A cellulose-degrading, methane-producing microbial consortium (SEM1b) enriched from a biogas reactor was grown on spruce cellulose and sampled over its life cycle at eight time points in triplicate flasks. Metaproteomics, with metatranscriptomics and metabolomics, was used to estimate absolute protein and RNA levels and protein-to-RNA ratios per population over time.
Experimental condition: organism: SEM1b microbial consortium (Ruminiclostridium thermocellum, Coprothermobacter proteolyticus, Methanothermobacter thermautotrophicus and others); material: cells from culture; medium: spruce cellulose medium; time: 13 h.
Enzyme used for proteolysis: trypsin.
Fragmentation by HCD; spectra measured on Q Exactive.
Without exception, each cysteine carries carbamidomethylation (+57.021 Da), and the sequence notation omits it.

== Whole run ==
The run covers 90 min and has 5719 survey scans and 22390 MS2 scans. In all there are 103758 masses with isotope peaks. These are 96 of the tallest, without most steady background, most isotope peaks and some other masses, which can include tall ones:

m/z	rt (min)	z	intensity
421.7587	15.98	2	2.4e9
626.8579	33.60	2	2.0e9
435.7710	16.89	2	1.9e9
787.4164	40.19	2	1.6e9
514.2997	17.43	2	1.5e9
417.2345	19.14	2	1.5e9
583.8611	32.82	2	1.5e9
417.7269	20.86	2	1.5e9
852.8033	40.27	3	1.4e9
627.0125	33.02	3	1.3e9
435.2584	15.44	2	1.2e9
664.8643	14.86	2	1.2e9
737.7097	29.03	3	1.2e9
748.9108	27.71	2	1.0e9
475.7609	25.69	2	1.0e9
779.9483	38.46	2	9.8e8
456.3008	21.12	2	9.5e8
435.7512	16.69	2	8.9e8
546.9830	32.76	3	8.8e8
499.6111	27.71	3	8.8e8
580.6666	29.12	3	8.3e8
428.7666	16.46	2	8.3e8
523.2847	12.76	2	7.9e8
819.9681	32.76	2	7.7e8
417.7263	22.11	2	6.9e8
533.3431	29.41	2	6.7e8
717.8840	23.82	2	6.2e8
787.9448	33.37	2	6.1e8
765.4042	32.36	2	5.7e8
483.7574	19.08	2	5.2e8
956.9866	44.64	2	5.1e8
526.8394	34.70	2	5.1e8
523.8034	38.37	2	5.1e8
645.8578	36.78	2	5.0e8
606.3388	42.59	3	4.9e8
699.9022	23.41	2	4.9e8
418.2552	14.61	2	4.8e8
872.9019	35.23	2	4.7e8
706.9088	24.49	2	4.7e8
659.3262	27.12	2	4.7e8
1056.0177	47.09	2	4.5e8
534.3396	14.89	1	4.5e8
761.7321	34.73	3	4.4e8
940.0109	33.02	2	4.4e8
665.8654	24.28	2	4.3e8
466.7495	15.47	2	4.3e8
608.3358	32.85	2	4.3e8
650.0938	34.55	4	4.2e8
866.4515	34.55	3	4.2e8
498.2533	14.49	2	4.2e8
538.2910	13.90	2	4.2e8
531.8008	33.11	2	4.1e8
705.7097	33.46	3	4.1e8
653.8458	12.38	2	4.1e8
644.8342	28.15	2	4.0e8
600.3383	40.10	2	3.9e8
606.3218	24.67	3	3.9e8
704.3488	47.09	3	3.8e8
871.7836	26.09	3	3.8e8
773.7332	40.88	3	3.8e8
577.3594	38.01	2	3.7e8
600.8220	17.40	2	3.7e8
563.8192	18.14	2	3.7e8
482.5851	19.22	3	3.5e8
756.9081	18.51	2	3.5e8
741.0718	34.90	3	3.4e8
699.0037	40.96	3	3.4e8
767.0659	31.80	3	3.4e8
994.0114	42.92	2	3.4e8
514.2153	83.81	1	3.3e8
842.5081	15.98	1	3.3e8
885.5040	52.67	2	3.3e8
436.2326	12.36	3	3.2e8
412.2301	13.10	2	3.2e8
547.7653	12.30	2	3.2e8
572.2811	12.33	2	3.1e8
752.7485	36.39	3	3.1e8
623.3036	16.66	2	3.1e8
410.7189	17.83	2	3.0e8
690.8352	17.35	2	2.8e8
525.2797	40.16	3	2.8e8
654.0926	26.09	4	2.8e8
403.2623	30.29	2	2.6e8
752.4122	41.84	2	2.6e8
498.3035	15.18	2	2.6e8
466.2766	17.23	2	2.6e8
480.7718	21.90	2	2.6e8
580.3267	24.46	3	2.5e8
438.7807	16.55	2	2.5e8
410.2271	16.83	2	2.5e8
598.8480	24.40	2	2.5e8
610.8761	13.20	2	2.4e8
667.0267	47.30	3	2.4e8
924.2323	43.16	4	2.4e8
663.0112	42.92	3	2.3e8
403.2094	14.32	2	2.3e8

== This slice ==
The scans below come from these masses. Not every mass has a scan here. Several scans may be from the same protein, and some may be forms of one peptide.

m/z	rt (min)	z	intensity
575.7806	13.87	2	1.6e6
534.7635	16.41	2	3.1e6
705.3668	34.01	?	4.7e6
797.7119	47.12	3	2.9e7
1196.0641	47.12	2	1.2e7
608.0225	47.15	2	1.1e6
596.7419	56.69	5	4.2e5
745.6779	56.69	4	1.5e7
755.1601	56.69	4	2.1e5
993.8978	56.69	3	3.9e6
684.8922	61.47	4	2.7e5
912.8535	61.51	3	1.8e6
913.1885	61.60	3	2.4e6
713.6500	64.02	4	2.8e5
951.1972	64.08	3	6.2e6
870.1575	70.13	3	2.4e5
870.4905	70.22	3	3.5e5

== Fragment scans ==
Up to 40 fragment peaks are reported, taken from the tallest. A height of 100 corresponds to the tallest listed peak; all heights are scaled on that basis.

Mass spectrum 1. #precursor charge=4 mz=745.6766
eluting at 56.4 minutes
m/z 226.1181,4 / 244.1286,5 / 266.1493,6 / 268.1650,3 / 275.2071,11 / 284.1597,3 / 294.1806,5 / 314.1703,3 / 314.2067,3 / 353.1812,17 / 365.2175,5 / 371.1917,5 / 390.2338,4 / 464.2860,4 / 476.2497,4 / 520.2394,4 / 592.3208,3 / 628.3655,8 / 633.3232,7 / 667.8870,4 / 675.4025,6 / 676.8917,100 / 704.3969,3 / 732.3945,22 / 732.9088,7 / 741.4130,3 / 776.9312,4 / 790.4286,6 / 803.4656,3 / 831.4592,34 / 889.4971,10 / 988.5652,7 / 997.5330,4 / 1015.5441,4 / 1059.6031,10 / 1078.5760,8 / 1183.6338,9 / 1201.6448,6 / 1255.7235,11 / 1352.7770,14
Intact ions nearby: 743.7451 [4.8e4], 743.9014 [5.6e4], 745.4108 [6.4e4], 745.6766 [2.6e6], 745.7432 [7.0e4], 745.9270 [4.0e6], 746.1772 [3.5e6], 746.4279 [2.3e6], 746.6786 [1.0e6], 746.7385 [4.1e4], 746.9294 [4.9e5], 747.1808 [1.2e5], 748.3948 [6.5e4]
Fragment matches:
- y2+ +KK, 275.2071
- y3+ +D, 390.2338
- y6+ +SVV, 675.4025
- y7+ +D, 790.4286
- y8+ +V, 889.4971
- y9+ +V, 988.5652
- y10+ +A, 1059.6031
- y12+ +PV, 1255.7235
- y12++, 628.3655
- y13+ +P, 1352.7770
- y13++, 676.8917
- y14++ +E, 741.4130
- y15++ +A, 776.9312
- b2+ +DK, 244.1286
- b4+ +FE, 520.2394
- b5+ +I, 633.3232
- b6+ +V, 732.3945
- b7+ +V, 831.4592
- b9+ +PS, 1015.5441
- b11+ +VS, 1201.6448
- y13-H2O++, 667.8870
- b2-H2O+, 226.1181
- b9-H2O+, 997.5330
- b11-H2O+, 1183.6338
- b11-H2O++, 592.3208
- a6+, 704.3969
- a7+, 803.4656
- VPS-H2O internal, 266.1493
- PVA internal, 268.1650
- VPS internal, 284.1597
- PPV internal, 294.1806
- LAE internal, 314.1703
- SIL internal, 314.2067
- PPVA internal, 365.2175
- PSVS internal, 371.1917
- PPVAV internal, 464.2860
Suggested sequence: DKFEIVVPSVSILAEPPVAVVDSVVDKK (probable)

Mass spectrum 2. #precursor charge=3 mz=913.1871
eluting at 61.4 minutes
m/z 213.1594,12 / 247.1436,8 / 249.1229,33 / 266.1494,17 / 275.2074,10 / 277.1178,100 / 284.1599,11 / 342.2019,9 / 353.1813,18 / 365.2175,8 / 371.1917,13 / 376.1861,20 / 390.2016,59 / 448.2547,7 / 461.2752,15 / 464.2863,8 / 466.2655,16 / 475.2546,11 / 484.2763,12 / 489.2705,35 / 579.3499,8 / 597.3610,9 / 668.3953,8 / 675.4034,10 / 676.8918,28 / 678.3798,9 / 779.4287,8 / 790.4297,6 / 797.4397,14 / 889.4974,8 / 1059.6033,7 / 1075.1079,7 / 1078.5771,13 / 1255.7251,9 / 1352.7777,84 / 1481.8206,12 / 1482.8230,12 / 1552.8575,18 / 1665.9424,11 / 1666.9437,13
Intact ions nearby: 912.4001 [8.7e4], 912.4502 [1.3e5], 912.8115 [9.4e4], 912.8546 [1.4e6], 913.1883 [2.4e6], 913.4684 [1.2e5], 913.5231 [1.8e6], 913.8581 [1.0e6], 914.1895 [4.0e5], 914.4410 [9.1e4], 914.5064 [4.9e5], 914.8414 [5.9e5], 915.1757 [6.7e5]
Fragment matches:
- y2+ +KK, 275.2074
- y6+, 675.4034
- y7+ +D, 790.4297
- y8+ +V, 889.4974
- y10+ +AV, 1059.6033
- y13+ +PPV, 1352.7777
- y13++, 676.8918
- y15+ +AE, 1552.8575
- y16+ +L, 1665.9424
- y21++, 1075.1079
- b2+ +FE, 277.1178
- b3+ +I, 390.2016
- b4+ +V, 489.2705
- b12+, 1255.7251
- b14+ +EP, 1481.8206
- a2+, 249.1229
- a4+, 461.2752
- IV internal, 213.1594
- VPS-H2O internal, 266.1494
- VPS internal, 284.1599
- EIV internal, 342.2019
- PPVA internal, 365.2175
- PSVS internal, 371.1917
- PPVAV internal, 464.2863
- PSVSI internal, 484.2763
- PSVSIL internal, 597.3610
- b14+ 13C, 1482.8230
- y16+ 13C, 1666.9437
Suggested sequence: FEIVVPSVSILAEPPVAVVDSVVDKK isolated at M+1 (confident)

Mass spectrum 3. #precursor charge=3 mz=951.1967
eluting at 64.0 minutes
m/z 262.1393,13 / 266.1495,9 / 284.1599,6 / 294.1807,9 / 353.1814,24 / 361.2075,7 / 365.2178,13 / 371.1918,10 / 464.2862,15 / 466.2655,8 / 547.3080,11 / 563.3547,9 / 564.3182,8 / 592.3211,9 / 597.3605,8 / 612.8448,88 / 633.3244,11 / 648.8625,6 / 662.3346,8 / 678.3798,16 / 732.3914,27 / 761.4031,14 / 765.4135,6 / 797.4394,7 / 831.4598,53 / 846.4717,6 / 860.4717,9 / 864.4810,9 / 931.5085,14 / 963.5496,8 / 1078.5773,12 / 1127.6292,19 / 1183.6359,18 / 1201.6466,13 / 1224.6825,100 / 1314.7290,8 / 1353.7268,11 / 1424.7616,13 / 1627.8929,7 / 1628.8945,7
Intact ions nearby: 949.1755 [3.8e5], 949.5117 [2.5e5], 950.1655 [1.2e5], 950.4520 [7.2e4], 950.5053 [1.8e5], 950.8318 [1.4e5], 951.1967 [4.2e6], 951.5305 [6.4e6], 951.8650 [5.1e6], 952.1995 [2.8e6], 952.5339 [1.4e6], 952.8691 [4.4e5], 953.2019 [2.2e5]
Compared with scan 1, this peptide measures about 128.11 Da lighter. Shared peaks include that scan's b5+, b6+, b7+ and b11+. Shifted by that mass: scan 1's y7+ to 662.3346 (y6+ here), y8+ to 761.4031 (y7+ here), y9+ to 860.4717 (y8+ here), y10+ to 931.5085 (y9+ here), y12+ to 1127.6292 (y11+ here).
Fragment matches:
- y2+ +DK, 262.1393
- y3+ +V, 361.2075
- y5+ +SV, 547.3080
- y6+ +D, 662.3346
- y7+ +V, 761.4031
- y8+ +V, 860.4717
- y9+ +A, 931.5085
- y11+ +PV, 1127.6292
- y11++, 564.3182
- y12+ +P, 1224.6825
- y12++, 612.8448
- y13+ +E, 1353.7268
- y14+ +A, 1424.7616
- b5+, 633.3244
- b6+ +V, 732.3914
- b7+ +V, 831.4598
- b11+, 1201.6466
- b12+ +I, 1314.7290
- b15+ +LAE, 1627.8929
- b11-H2O+, 1183.6359
- b11-H2O++, 592.3211
- b12-H2O++, 648.8625
- VPS-H2O internal, 266.1495
- VPS internal, 284.1599
- PPV internal, 294.1807
- PPVA internal, 365.2178
- PSVS internal, 371.1918
- PPVAV internal, 464.2862
- PPVAVV internal, 563.3547
- PSVSIL internal, 597.3605
- b15+ 13C, 1628.8945
Suggested sequence: DKFEIVVPSVSILAEPPVAVVDSVVDK (confident)

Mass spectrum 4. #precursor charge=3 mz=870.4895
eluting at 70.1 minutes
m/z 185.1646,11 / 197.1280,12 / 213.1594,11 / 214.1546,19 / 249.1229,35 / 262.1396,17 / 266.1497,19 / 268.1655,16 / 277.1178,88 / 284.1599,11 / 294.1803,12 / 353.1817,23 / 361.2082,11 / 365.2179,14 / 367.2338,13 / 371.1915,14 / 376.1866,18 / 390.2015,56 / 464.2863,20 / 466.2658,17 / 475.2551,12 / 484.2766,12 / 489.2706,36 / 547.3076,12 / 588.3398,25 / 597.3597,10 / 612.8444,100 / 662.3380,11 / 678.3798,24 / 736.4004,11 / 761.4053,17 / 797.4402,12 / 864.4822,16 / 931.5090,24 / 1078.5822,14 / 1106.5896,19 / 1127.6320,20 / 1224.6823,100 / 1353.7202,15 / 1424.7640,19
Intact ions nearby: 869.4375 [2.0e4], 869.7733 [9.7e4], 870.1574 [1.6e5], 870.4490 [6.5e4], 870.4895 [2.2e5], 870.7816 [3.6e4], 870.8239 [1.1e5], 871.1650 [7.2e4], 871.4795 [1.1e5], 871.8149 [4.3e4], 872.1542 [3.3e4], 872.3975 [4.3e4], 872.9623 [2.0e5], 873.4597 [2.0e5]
Fragment matches:
- y2+ +DK, 262.1396
- y3+ +V, 361.2082
- y5+ +SV, 547.3076
- y6+ +D, 662.3380
- y7+ +V, 761.4053
- y9+ +AV, 931.5090
- y11+ +PV, 1127.6320
- y12+ +P, 1224.6823
- y12++, 612.8444
- y13+ +E, 1353.7202
- y14+ +A, 1424.7640
- b2+ +FE, 277.1178
- b3+ +I, 390.2015
- b4+ +V, 489.2706
- b5+ +V, 588.3398
- a2+, 249.1229
- precursor-NH3+++, 864.4822
- IV-CO internal, 185.1646
- VP internal, 197.1280
- IV internal, 213.1594
- VPS-H2O internal, 266.1497
- PVA internal, 268.1655
- VPS internal, 284.1599
- PPV internal, 294.1803
- PPVA internal, 365.2179
- PVAV internal, 367.2338
- PSVS internal, 371.1915
- PPVAV internal, 464.2863
- PSVSI internal, 484.2766
- PSVSIL internal, 597.3597
Suggested sequence: FEIVVPSVSILAEPPVAVVDSVVDK isolated at M+1 (confident)

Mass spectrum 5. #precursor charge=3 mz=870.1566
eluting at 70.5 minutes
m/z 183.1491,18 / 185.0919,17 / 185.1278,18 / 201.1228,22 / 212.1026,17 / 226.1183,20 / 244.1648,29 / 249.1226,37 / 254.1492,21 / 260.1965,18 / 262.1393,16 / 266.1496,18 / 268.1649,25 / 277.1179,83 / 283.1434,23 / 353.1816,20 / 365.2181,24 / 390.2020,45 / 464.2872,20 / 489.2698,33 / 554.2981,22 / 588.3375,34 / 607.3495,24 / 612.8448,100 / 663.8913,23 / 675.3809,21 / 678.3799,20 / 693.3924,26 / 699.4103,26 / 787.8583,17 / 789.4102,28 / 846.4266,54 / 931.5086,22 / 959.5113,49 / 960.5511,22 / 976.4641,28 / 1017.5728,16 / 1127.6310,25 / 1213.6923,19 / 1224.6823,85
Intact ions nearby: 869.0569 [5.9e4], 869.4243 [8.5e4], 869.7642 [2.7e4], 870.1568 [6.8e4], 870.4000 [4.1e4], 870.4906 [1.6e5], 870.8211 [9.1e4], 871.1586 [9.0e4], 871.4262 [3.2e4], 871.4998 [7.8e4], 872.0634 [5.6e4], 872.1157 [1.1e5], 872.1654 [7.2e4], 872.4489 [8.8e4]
Compared with scan 3, this peptide measures about 243.12 Da lighter. The peaks in common include that scan's y2+, y9+, y11+, y12+ and y12++. Moved by the same mass: scan 3's b5+ to 390.2020 (b3+ here), b6+ to 489.2698 (b4+ here), b7+ to 588.3375 (b5+ here).
Fragment matches:
- y2+ +DK, 262.1393
- y9+, 931.5086
- y11+ +PV, 1127.6310
- y12+ +P, 1224.6823
- y12++, 612.8448
- b2+ +FE, 277.1179
- b3+ +I, 390.2020
- b4+ +V, 489.2698
- b5+ +V, 588.3375
- a2+, 249.1226
- PS internal, 185.0919
- LA internal, 185.1278
- SI internal, 201.1228
- PVA internal, 268.1649
- PPVA internal, 365.2181
- PPVAV internal, 464.2872
Suggested sequence: FEIVVPSVSILAEPPVAVVDSVVDK (probable)

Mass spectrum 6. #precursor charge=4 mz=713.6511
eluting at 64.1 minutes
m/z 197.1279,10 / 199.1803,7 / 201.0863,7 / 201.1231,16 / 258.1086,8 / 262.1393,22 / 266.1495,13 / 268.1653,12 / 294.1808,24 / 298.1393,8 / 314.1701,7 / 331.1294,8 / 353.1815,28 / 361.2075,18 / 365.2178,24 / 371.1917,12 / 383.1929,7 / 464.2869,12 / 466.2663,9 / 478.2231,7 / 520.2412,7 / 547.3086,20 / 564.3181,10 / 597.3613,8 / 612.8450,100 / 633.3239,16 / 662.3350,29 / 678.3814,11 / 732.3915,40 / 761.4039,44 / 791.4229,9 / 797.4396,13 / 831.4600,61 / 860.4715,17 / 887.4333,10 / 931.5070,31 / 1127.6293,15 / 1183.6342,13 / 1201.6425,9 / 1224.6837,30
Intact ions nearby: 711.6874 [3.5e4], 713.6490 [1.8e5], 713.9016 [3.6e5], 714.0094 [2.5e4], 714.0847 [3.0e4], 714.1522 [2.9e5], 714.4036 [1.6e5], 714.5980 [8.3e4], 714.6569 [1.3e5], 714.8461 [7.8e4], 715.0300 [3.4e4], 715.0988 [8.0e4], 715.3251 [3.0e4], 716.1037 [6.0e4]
Same neutral mass as scan 3, at another charge and at about the same time. Shared peaks include that scan's y6+, y7+, y8+, y9+, y11+, y11++, y12+ and y12++.
Fragment matches:
- y2+ +DK, 262.1393
- y3+ +V, 361.2075
- y5+ +SV, 547.3086
- y6+ +D, 662.3350
- y7+ +V, 761.4039
- y8+ +V, 860.4715
- y9+ +A, 931.5070
- y11+ +PV, 1127.6293
- y11++, 564.3181
- y12+ +P, 1224.6837
- y12++, 612.8450
- b4+, 520.2412
- b5+ +I, 633.3239
- b6+ +V, 732.3915
- b7+ +V, 831.4600
- b11+, 1201.6425
- b11-H2O+, 1183.6342
- VP internal, 197.1279
- AE internal, 201.0863
- SI internal, 201.1231
- PVA internal, 268.1653
- PPV internal, 294.1808
- AEP internal, 298.1393
- LAE internal, 314.1701
- PPVA internal, 365.2178
- PSVS internal, 371.1917
- PPVAV internal, 464.2869
- PSVSIL internal, 597.3613
Suggested sequence: DKFEIVVPSVSILAEPPVAVVDSVVDK (confident)

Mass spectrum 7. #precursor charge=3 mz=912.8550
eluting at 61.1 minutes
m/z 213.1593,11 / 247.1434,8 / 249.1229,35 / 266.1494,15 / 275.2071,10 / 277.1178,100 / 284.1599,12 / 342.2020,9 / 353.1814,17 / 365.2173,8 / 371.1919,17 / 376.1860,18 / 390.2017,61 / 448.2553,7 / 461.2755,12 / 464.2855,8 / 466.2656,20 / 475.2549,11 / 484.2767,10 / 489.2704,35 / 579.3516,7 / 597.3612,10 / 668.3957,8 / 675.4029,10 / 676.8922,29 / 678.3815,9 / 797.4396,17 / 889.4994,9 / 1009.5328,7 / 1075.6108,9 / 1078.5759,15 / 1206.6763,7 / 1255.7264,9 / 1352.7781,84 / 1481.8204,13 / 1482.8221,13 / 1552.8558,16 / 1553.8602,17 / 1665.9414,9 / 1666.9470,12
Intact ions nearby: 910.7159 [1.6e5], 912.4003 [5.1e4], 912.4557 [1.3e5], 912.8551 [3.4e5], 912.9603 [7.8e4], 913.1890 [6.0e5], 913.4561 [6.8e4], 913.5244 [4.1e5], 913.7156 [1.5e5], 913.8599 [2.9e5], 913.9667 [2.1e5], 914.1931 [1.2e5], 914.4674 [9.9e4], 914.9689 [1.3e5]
Relative to scan 5, the neutral mass is about 128.10 Da heavier. Shared peaks include that scan's b2+, b3+ and b4+. Shifted by that mass, divided by the ion's charge: that scan's y12+ to 1352.7781 (y13+ here), y12++ to 676.8922 (y13++ here).
Fragment matches:
- y2+ +KK, 275.2071
- y6+, 675.4029
- y8+ +VD, 889.4994
- y13+, 1352.7781
- y13++, 676.8922
- y15+ +AE, 1552.8558
- y16+ +L, 1665.9414
- b2+ +FE, 277.1178
- b3+ +I, 390.2017
- b4+ +V, 489.2704
- b12+, 1255.7264
- b14+ +EP, 1481.8204
- a2+, 249.1229
- a4+, 461.2755
- IV internal, 213.1593
- VPS-H2O internal, 266.1494
- VPS internal, 284.1599
- EIV internal, 342.2020
- PPVA internal, 365.2173
- PSVS internal, 371.1919
- PPVAV internal, 464.2855
- PSVSI internal, 484.2767
- PSVSIL internal, 597.3612
- b14+ 13C, 1482.8221
- y15+ 13C, 1553.8602
- y16+ 13C, 1666.9470
Suggested sequence: FEIVVPSVSILAEPPVAVVDSVVDKK (probable)

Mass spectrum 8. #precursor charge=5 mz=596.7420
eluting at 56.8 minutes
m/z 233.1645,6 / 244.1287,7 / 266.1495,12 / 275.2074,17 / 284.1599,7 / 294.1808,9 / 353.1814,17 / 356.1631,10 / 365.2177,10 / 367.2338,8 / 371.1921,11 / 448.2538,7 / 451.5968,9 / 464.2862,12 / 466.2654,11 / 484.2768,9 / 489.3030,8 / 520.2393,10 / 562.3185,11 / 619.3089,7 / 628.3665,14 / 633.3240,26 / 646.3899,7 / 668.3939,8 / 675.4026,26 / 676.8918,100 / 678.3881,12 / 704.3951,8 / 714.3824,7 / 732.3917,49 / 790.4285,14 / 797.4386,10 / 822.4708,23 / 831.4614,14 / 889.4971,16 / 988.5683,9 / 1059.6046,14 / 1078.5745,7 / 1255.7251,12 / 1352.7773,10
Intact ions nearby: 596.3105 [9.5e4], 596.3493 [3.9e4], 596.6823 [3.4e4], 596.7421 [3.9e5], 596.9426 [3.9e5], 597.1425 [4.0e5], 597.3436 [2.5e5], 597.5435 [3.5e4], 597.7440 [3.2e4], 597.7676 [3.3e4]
The same neutral mass as scan 1, in a different charge state and at about the same time. Recurring here: that scan's y7+, y8+, y9+, y10+, y12+, y12++, y13+ and y13++.
Fragment matches:
- y2+ +KK, 275.2074
- y4+ +VD, 489.3030
- y6+ +SV, 675.4026
- y7+ +D, 790.4285
- y8+ +V, 889.4971
- y9+ +V, 988.5683
- y10+ +A, 1059.6046
- y12+ +PV, 1255.7251
- y12++, 628.3665
- y13+ +P, 1352.7773
- y13++, 676.8918
- y13+++, 451.5968
- b2+ +DK, 244.1287
- b4+ +FE, 520.2393
- b5+ +I, 633.3240
- b6+ +V, 732.3917
- b7+ +V, 831.4614
- b6-H2O+, 714.3824
- a6+, 704.3951
- VPS-H2O internal, 266.1495
- VPS internal, 284.1599
- PPV internal, 294.1808
- PPVA internal, 365.2177
- PVAV internal, 367.2338
- PSVS internal, 371.1921
- PPVAV internal, 464.2862
- PSVSI internal, 484.2768
Suggested sequence: DKFEIVVPSVSILAEPPVAVVDSVVDKK (confident)

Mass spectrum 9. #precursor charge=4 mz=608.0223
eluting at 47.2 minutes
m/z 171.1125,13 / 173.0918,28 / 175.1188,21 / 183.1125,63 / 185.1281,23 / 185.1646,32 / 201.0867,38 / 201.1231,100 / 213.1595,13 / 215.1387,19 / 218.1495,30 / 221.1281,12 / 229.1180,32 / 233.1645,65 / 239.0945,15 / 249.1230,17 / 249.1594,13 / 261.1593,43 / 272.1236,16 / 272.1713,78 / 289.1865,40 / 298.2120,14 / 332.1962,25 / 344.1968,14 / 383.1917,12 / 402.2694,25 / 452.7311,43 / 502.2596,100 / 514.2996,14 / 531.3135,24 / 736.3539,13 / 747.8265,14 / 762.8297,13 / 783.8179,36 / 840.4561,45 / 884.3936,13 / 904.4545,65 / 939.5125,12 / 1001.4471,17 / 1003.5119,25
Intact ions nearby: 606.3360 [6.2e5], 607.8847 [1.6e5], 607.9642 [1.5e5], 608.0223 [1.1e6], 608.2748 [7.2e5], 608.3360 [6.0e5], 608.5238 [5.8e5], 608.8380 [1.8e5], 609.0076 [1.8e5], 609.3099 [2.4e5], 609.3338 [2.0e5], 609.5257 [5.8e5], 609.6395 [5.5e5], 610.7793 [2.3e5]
Fragment matches:
- y2+ +AK, 218.1495
- y3+ +A, 289.1865
- y4+ +I, 402.2694
- y5+ +E, 531.3135
- y13++, 762.8297
- b2+ +EV, 229.1180
- a2+, 201.1231
- AEA internal, 272.1236
Suggested sequence: EVAEAYLEYLYSDEGQEIAAK with a calcium ion in place of two protons (+37.947 Da); the site is not settled (possible)

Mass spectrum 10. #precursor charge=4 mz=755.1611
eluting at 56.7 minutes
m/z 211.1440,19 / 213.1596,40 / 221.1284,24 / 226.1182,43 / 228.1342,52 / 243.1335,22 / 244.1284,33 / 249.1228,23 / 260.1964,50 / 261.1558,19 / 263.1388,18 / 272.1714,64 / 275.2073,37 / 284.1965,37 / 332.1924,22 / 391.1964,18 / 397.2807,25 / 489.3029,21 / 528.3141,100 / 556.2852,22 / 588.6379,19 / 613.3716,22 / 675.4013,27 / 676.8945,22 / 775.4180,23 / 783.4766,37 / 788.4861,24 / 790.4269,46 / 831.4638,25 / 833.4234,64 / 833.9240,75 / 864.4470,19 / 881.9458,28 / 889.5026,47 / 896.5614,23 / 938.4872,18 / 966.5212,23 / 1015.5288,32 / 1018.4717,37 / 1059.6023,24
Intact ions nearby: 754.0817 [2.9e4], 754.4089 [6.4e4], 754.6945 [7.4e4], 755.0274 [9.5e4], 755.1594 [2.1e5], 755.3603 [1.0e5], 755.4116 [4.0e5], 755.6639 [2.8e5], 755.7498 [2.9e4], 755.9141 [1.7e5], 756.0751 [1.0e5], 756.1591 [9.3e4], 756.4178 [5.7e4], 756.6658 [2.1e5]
Fragment matches:
- y2+ +KK, 275.2073
- y4+ +VD, 489.3029
- y6+ +SV, 675.4013
- y7+ +D, 790.4269
- y8+ +V, 889.5026
- y10+ +AV, 1059.6023
- y13++ +PPV, 676.8945
- b2+ +DK, 244.1284
- b3+ +F, 391.1964
- b7+, 831.4638
- b9+ +PS, 1015.5288
- b15++, 833.4234
- b16++ +P, 881.9458
- b2-H2O+, 226.1182
- b15++ 13C, 833.9240
Suggested sequence: DKFEIVVPSVSILAEPPVAVVDSVVDKK with a potassium ion in place of a proton (+37.956 Da) (unlocalised) (possible)

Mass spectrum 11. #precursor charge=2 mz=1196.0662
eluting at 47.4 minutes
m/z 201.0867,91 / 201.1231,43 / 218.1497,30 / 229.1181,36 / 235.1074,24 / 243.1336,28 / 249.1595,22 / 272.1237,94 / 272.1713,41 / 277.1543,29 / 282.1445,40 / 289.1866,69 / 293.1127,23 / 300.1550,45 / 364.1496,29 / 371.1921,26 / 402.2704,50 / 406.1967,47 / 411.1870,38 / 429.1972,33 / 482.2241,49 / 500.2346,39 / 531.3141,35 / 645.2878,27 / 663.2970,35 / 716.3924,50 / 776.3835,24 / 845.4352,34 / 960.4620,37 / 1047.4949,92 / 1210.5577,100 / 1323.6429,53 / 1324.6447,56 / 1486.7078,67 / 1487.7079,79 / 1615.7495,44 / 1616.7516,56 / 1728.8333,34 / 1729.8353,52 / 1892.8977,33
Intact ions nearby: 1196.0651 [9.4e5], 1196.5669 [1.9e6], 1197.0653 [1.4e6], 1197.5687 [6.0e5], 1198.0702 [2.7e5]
Fragment matches:
- y2+ +AK, 218.1497
- y3+ +A, 289.1866
- y4+ +I, 402.2704
- y5+ +E, 531.3141
- y7+ +GQ, 716.3924
- y8+ +E, 845.4352
- y9+ +D, 960.4620
- y10+ +S, 1047.4949
- y11+ +Y, 1210.5577
- y12+ +L, 1323.6429
- y13+ +Y, 1486.7078
- y14+ +E, 1615.7495
- y15+ +L, 1728.8333
- b2+ +EV, 229.1181
- b3+ +A, 300.1550
- b4+ +E, 429.1972
- b5+ +A, 500.2346
- b6+ +Y, 663.2970
- b7+ +L, 776.3835
- b3-H2O+, 282.1445
- b4-H2O+, 411.1870
- b5-H2O+, 482.2241
- b6-H2O+, 645.2878
- a2+, 201.1231
- AE internal, 201.0867
- AY internal, 235.1074
- LE internal, 243.1336
- YL-CO internal, 249.1595
- AEA internal, 272.1237
- YL internal, 277.1543
- EY internal, 293.1127
- EAY internal, 364.1496
- QEI internal, 371.1921
- YLE internal, 406.1967
- y12+ 13C, 1324.6447
- y13+ 13C, 1487.7079
- y14+ 13C, 1616.7516
- y15+ 13C, 1729.8353
Suggested sequence: EVAEAYLEYLYSDEGQEIAAK (confident)

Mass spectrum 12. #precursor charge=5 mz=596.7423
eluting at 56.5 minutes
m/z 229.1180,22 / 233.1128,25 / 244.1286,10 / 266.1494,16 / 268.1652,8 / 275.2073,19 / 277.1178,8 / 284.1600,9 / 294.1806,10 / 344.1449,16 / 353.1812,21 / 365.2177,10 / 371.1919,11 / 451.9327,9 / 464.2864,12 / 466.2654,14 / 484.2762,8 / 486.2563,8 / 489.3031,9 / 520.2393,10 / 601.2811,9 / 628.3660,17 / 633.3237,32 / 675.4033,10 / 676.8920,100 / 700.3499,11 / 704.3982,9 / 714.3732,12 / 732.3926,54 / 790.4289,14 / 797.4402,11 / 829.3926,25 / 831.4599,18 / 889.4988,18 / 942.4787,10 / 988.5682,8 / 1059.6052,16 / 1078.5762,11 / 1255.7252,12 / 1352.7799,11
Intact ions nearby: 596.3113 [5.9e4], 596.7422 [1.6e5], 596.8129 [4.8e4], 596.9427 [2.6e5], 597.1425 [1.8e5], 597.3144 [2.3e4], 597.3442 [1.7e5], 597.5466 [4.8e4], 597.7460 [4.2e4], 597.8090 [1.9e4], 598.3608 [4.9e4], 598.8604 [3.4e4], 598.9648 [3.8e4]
The same precursor as scan 8 and at about the same time. Recurring here: scan 8's y7+, y8+, y9+, y10+, y12+, y12++, y13+ and y13++.
Fragment matches:
- y2+ +KK, 275.2073
- y4+ +VD, 489.3031
- y6+ +SV, 675.4033
- y7+ +D, 790.4289
- y8+ +V, 889.4988
- y9+ +V, 988.5682
- y10+ +A, 1059.6052
- y12+ +PV, 1255.7252
- y12++, 628.3660
- y13+ +P, 1352.7799
- y13++, 676.8920
- b2+ +DK, 244.1286
- b4+ +FE, 520.2393
- b5+ +I, 633.3237
- b6+ +V, 732.3926
- b7+ +V, 831.4599
- a6+, 704.3982
- VPS-H2O internal, 266.1494
- PVA internal, 268.1652
- FE internal, 277.1178
- VPS internal, 284.1600
- PPV internal, 294.1806
- PPVA internal, 365.2177
- PSVS internal, 371.1919
- PPVAV internal, 464.2864
- PSVSI internal, 484.2762
Suggested sequence: DKFEIVVPSVSILAEPPVAVVDSVVDKK (confident)

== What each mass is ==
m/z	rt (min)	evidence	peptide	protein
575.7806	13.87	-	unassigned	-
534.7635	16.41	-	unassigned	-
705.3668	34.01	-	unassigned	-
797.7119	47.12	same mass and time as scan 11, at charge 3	EVAEAYLEYLYSDEGQEIAAK	Sulfate ABC transporter, periplasmic sulfate-binding protein (A3DIF4)
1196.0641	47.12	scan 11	EVAEAYLEYLYSDEGQEIAAK	Sulfate ABC transporter, periplasmic sulfate-binding protein (A3DIF4)
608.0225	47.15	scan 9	EVAEAYLEYLYSDEGQEIAAK + a calcium ion in place of two protons (+37.947 Da) (site open) (only a guess)	Sulfate ABC transporter, periplasmic sulfate-binding protein (A3DIF4), if the peptide is right
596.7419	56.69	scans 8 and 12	DKFEIVVPSVSILAEPPVAVVDSVVDKK	Sulfate ABC transporter, periplasmic sulfate-binding protein (A3DIF4)
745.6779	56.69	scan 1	DKFEIVVPSVSILAEPPVAVVDSVVDKK	Sulfate ABC transporter, periplasmic sulfate-binding protein (A3DIF4)
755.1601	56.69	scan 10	DKFEIVVPSVSILAEPPVAVVDSVVDKK with a potassium ion in place of a proton (+37.956 Da) (unlocalised) (only a guess)	Sulfate ABC transporter, periplasmic sulfate-binding protein (A3DIF4), if the peptide is right
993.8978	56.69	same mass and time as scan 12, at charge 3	DKFEIVVPSVSILAEPPVAVVDSVVDKK	Sulfate ABC transporter, periplasmic sulfate-binding protein (A3DIF4)
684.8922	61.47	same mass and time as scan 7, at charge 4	FEIVVPSVSILAEPPVAVVDSVVDKK	Sulfate ABC transporter, periplasmic sulfate-binding protein (A3DIF4)
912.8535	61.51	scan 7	FEIVVPSVSILAEPPVAVVDSVVDKK	Sulfate ABC transporter, periplasmic sulfate-binding protein (A3DIF4)
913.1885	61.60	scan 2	FEIVVPSVSILAEPPVAVVDSVVDKK isolated at M+1	Sulfate ABC transporter, periplasmic sulfate-binding protein (A3DIF4)
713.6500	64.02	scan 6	DKFEIVVPSVSILAEPPVAVVDSVVDK	Sulfate ABC transporter, periplasmic sulfate-binding protein (A3DIF4)
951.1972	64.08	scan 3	DKFEIVVPSVSILAEPPVAVVDSVVDK	Sulfate ABC transporter, periplasmic sulfate-binding protein (A3DIF4)
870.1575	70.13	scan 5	FEIVVPSVSILAEPPVAVVDSVVDK	Sulfate ABC transporter, periplasmic sulfate-binding protein (A3DIF4)
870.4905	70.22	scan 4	FEIVVPSVSILAEPPVAVVDSVVDK isolated at M+1	Sulfate ABC transporter, periplasmic sulfate-binding protein (A3DIF4)

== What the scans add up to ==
- Scans 1, 2, 3, 4, 5, 6, 7, 8, 11 and 12: 5 peptides of Sulfate ABC transporter, periplasmic sulfate-binding protein (Cthe_2531, A3DIF4, Acetivibrio thermocellus). These scans cover residues 251-278 and 282-302 of its 356 residues. Scans 9 and 10 may belong here too.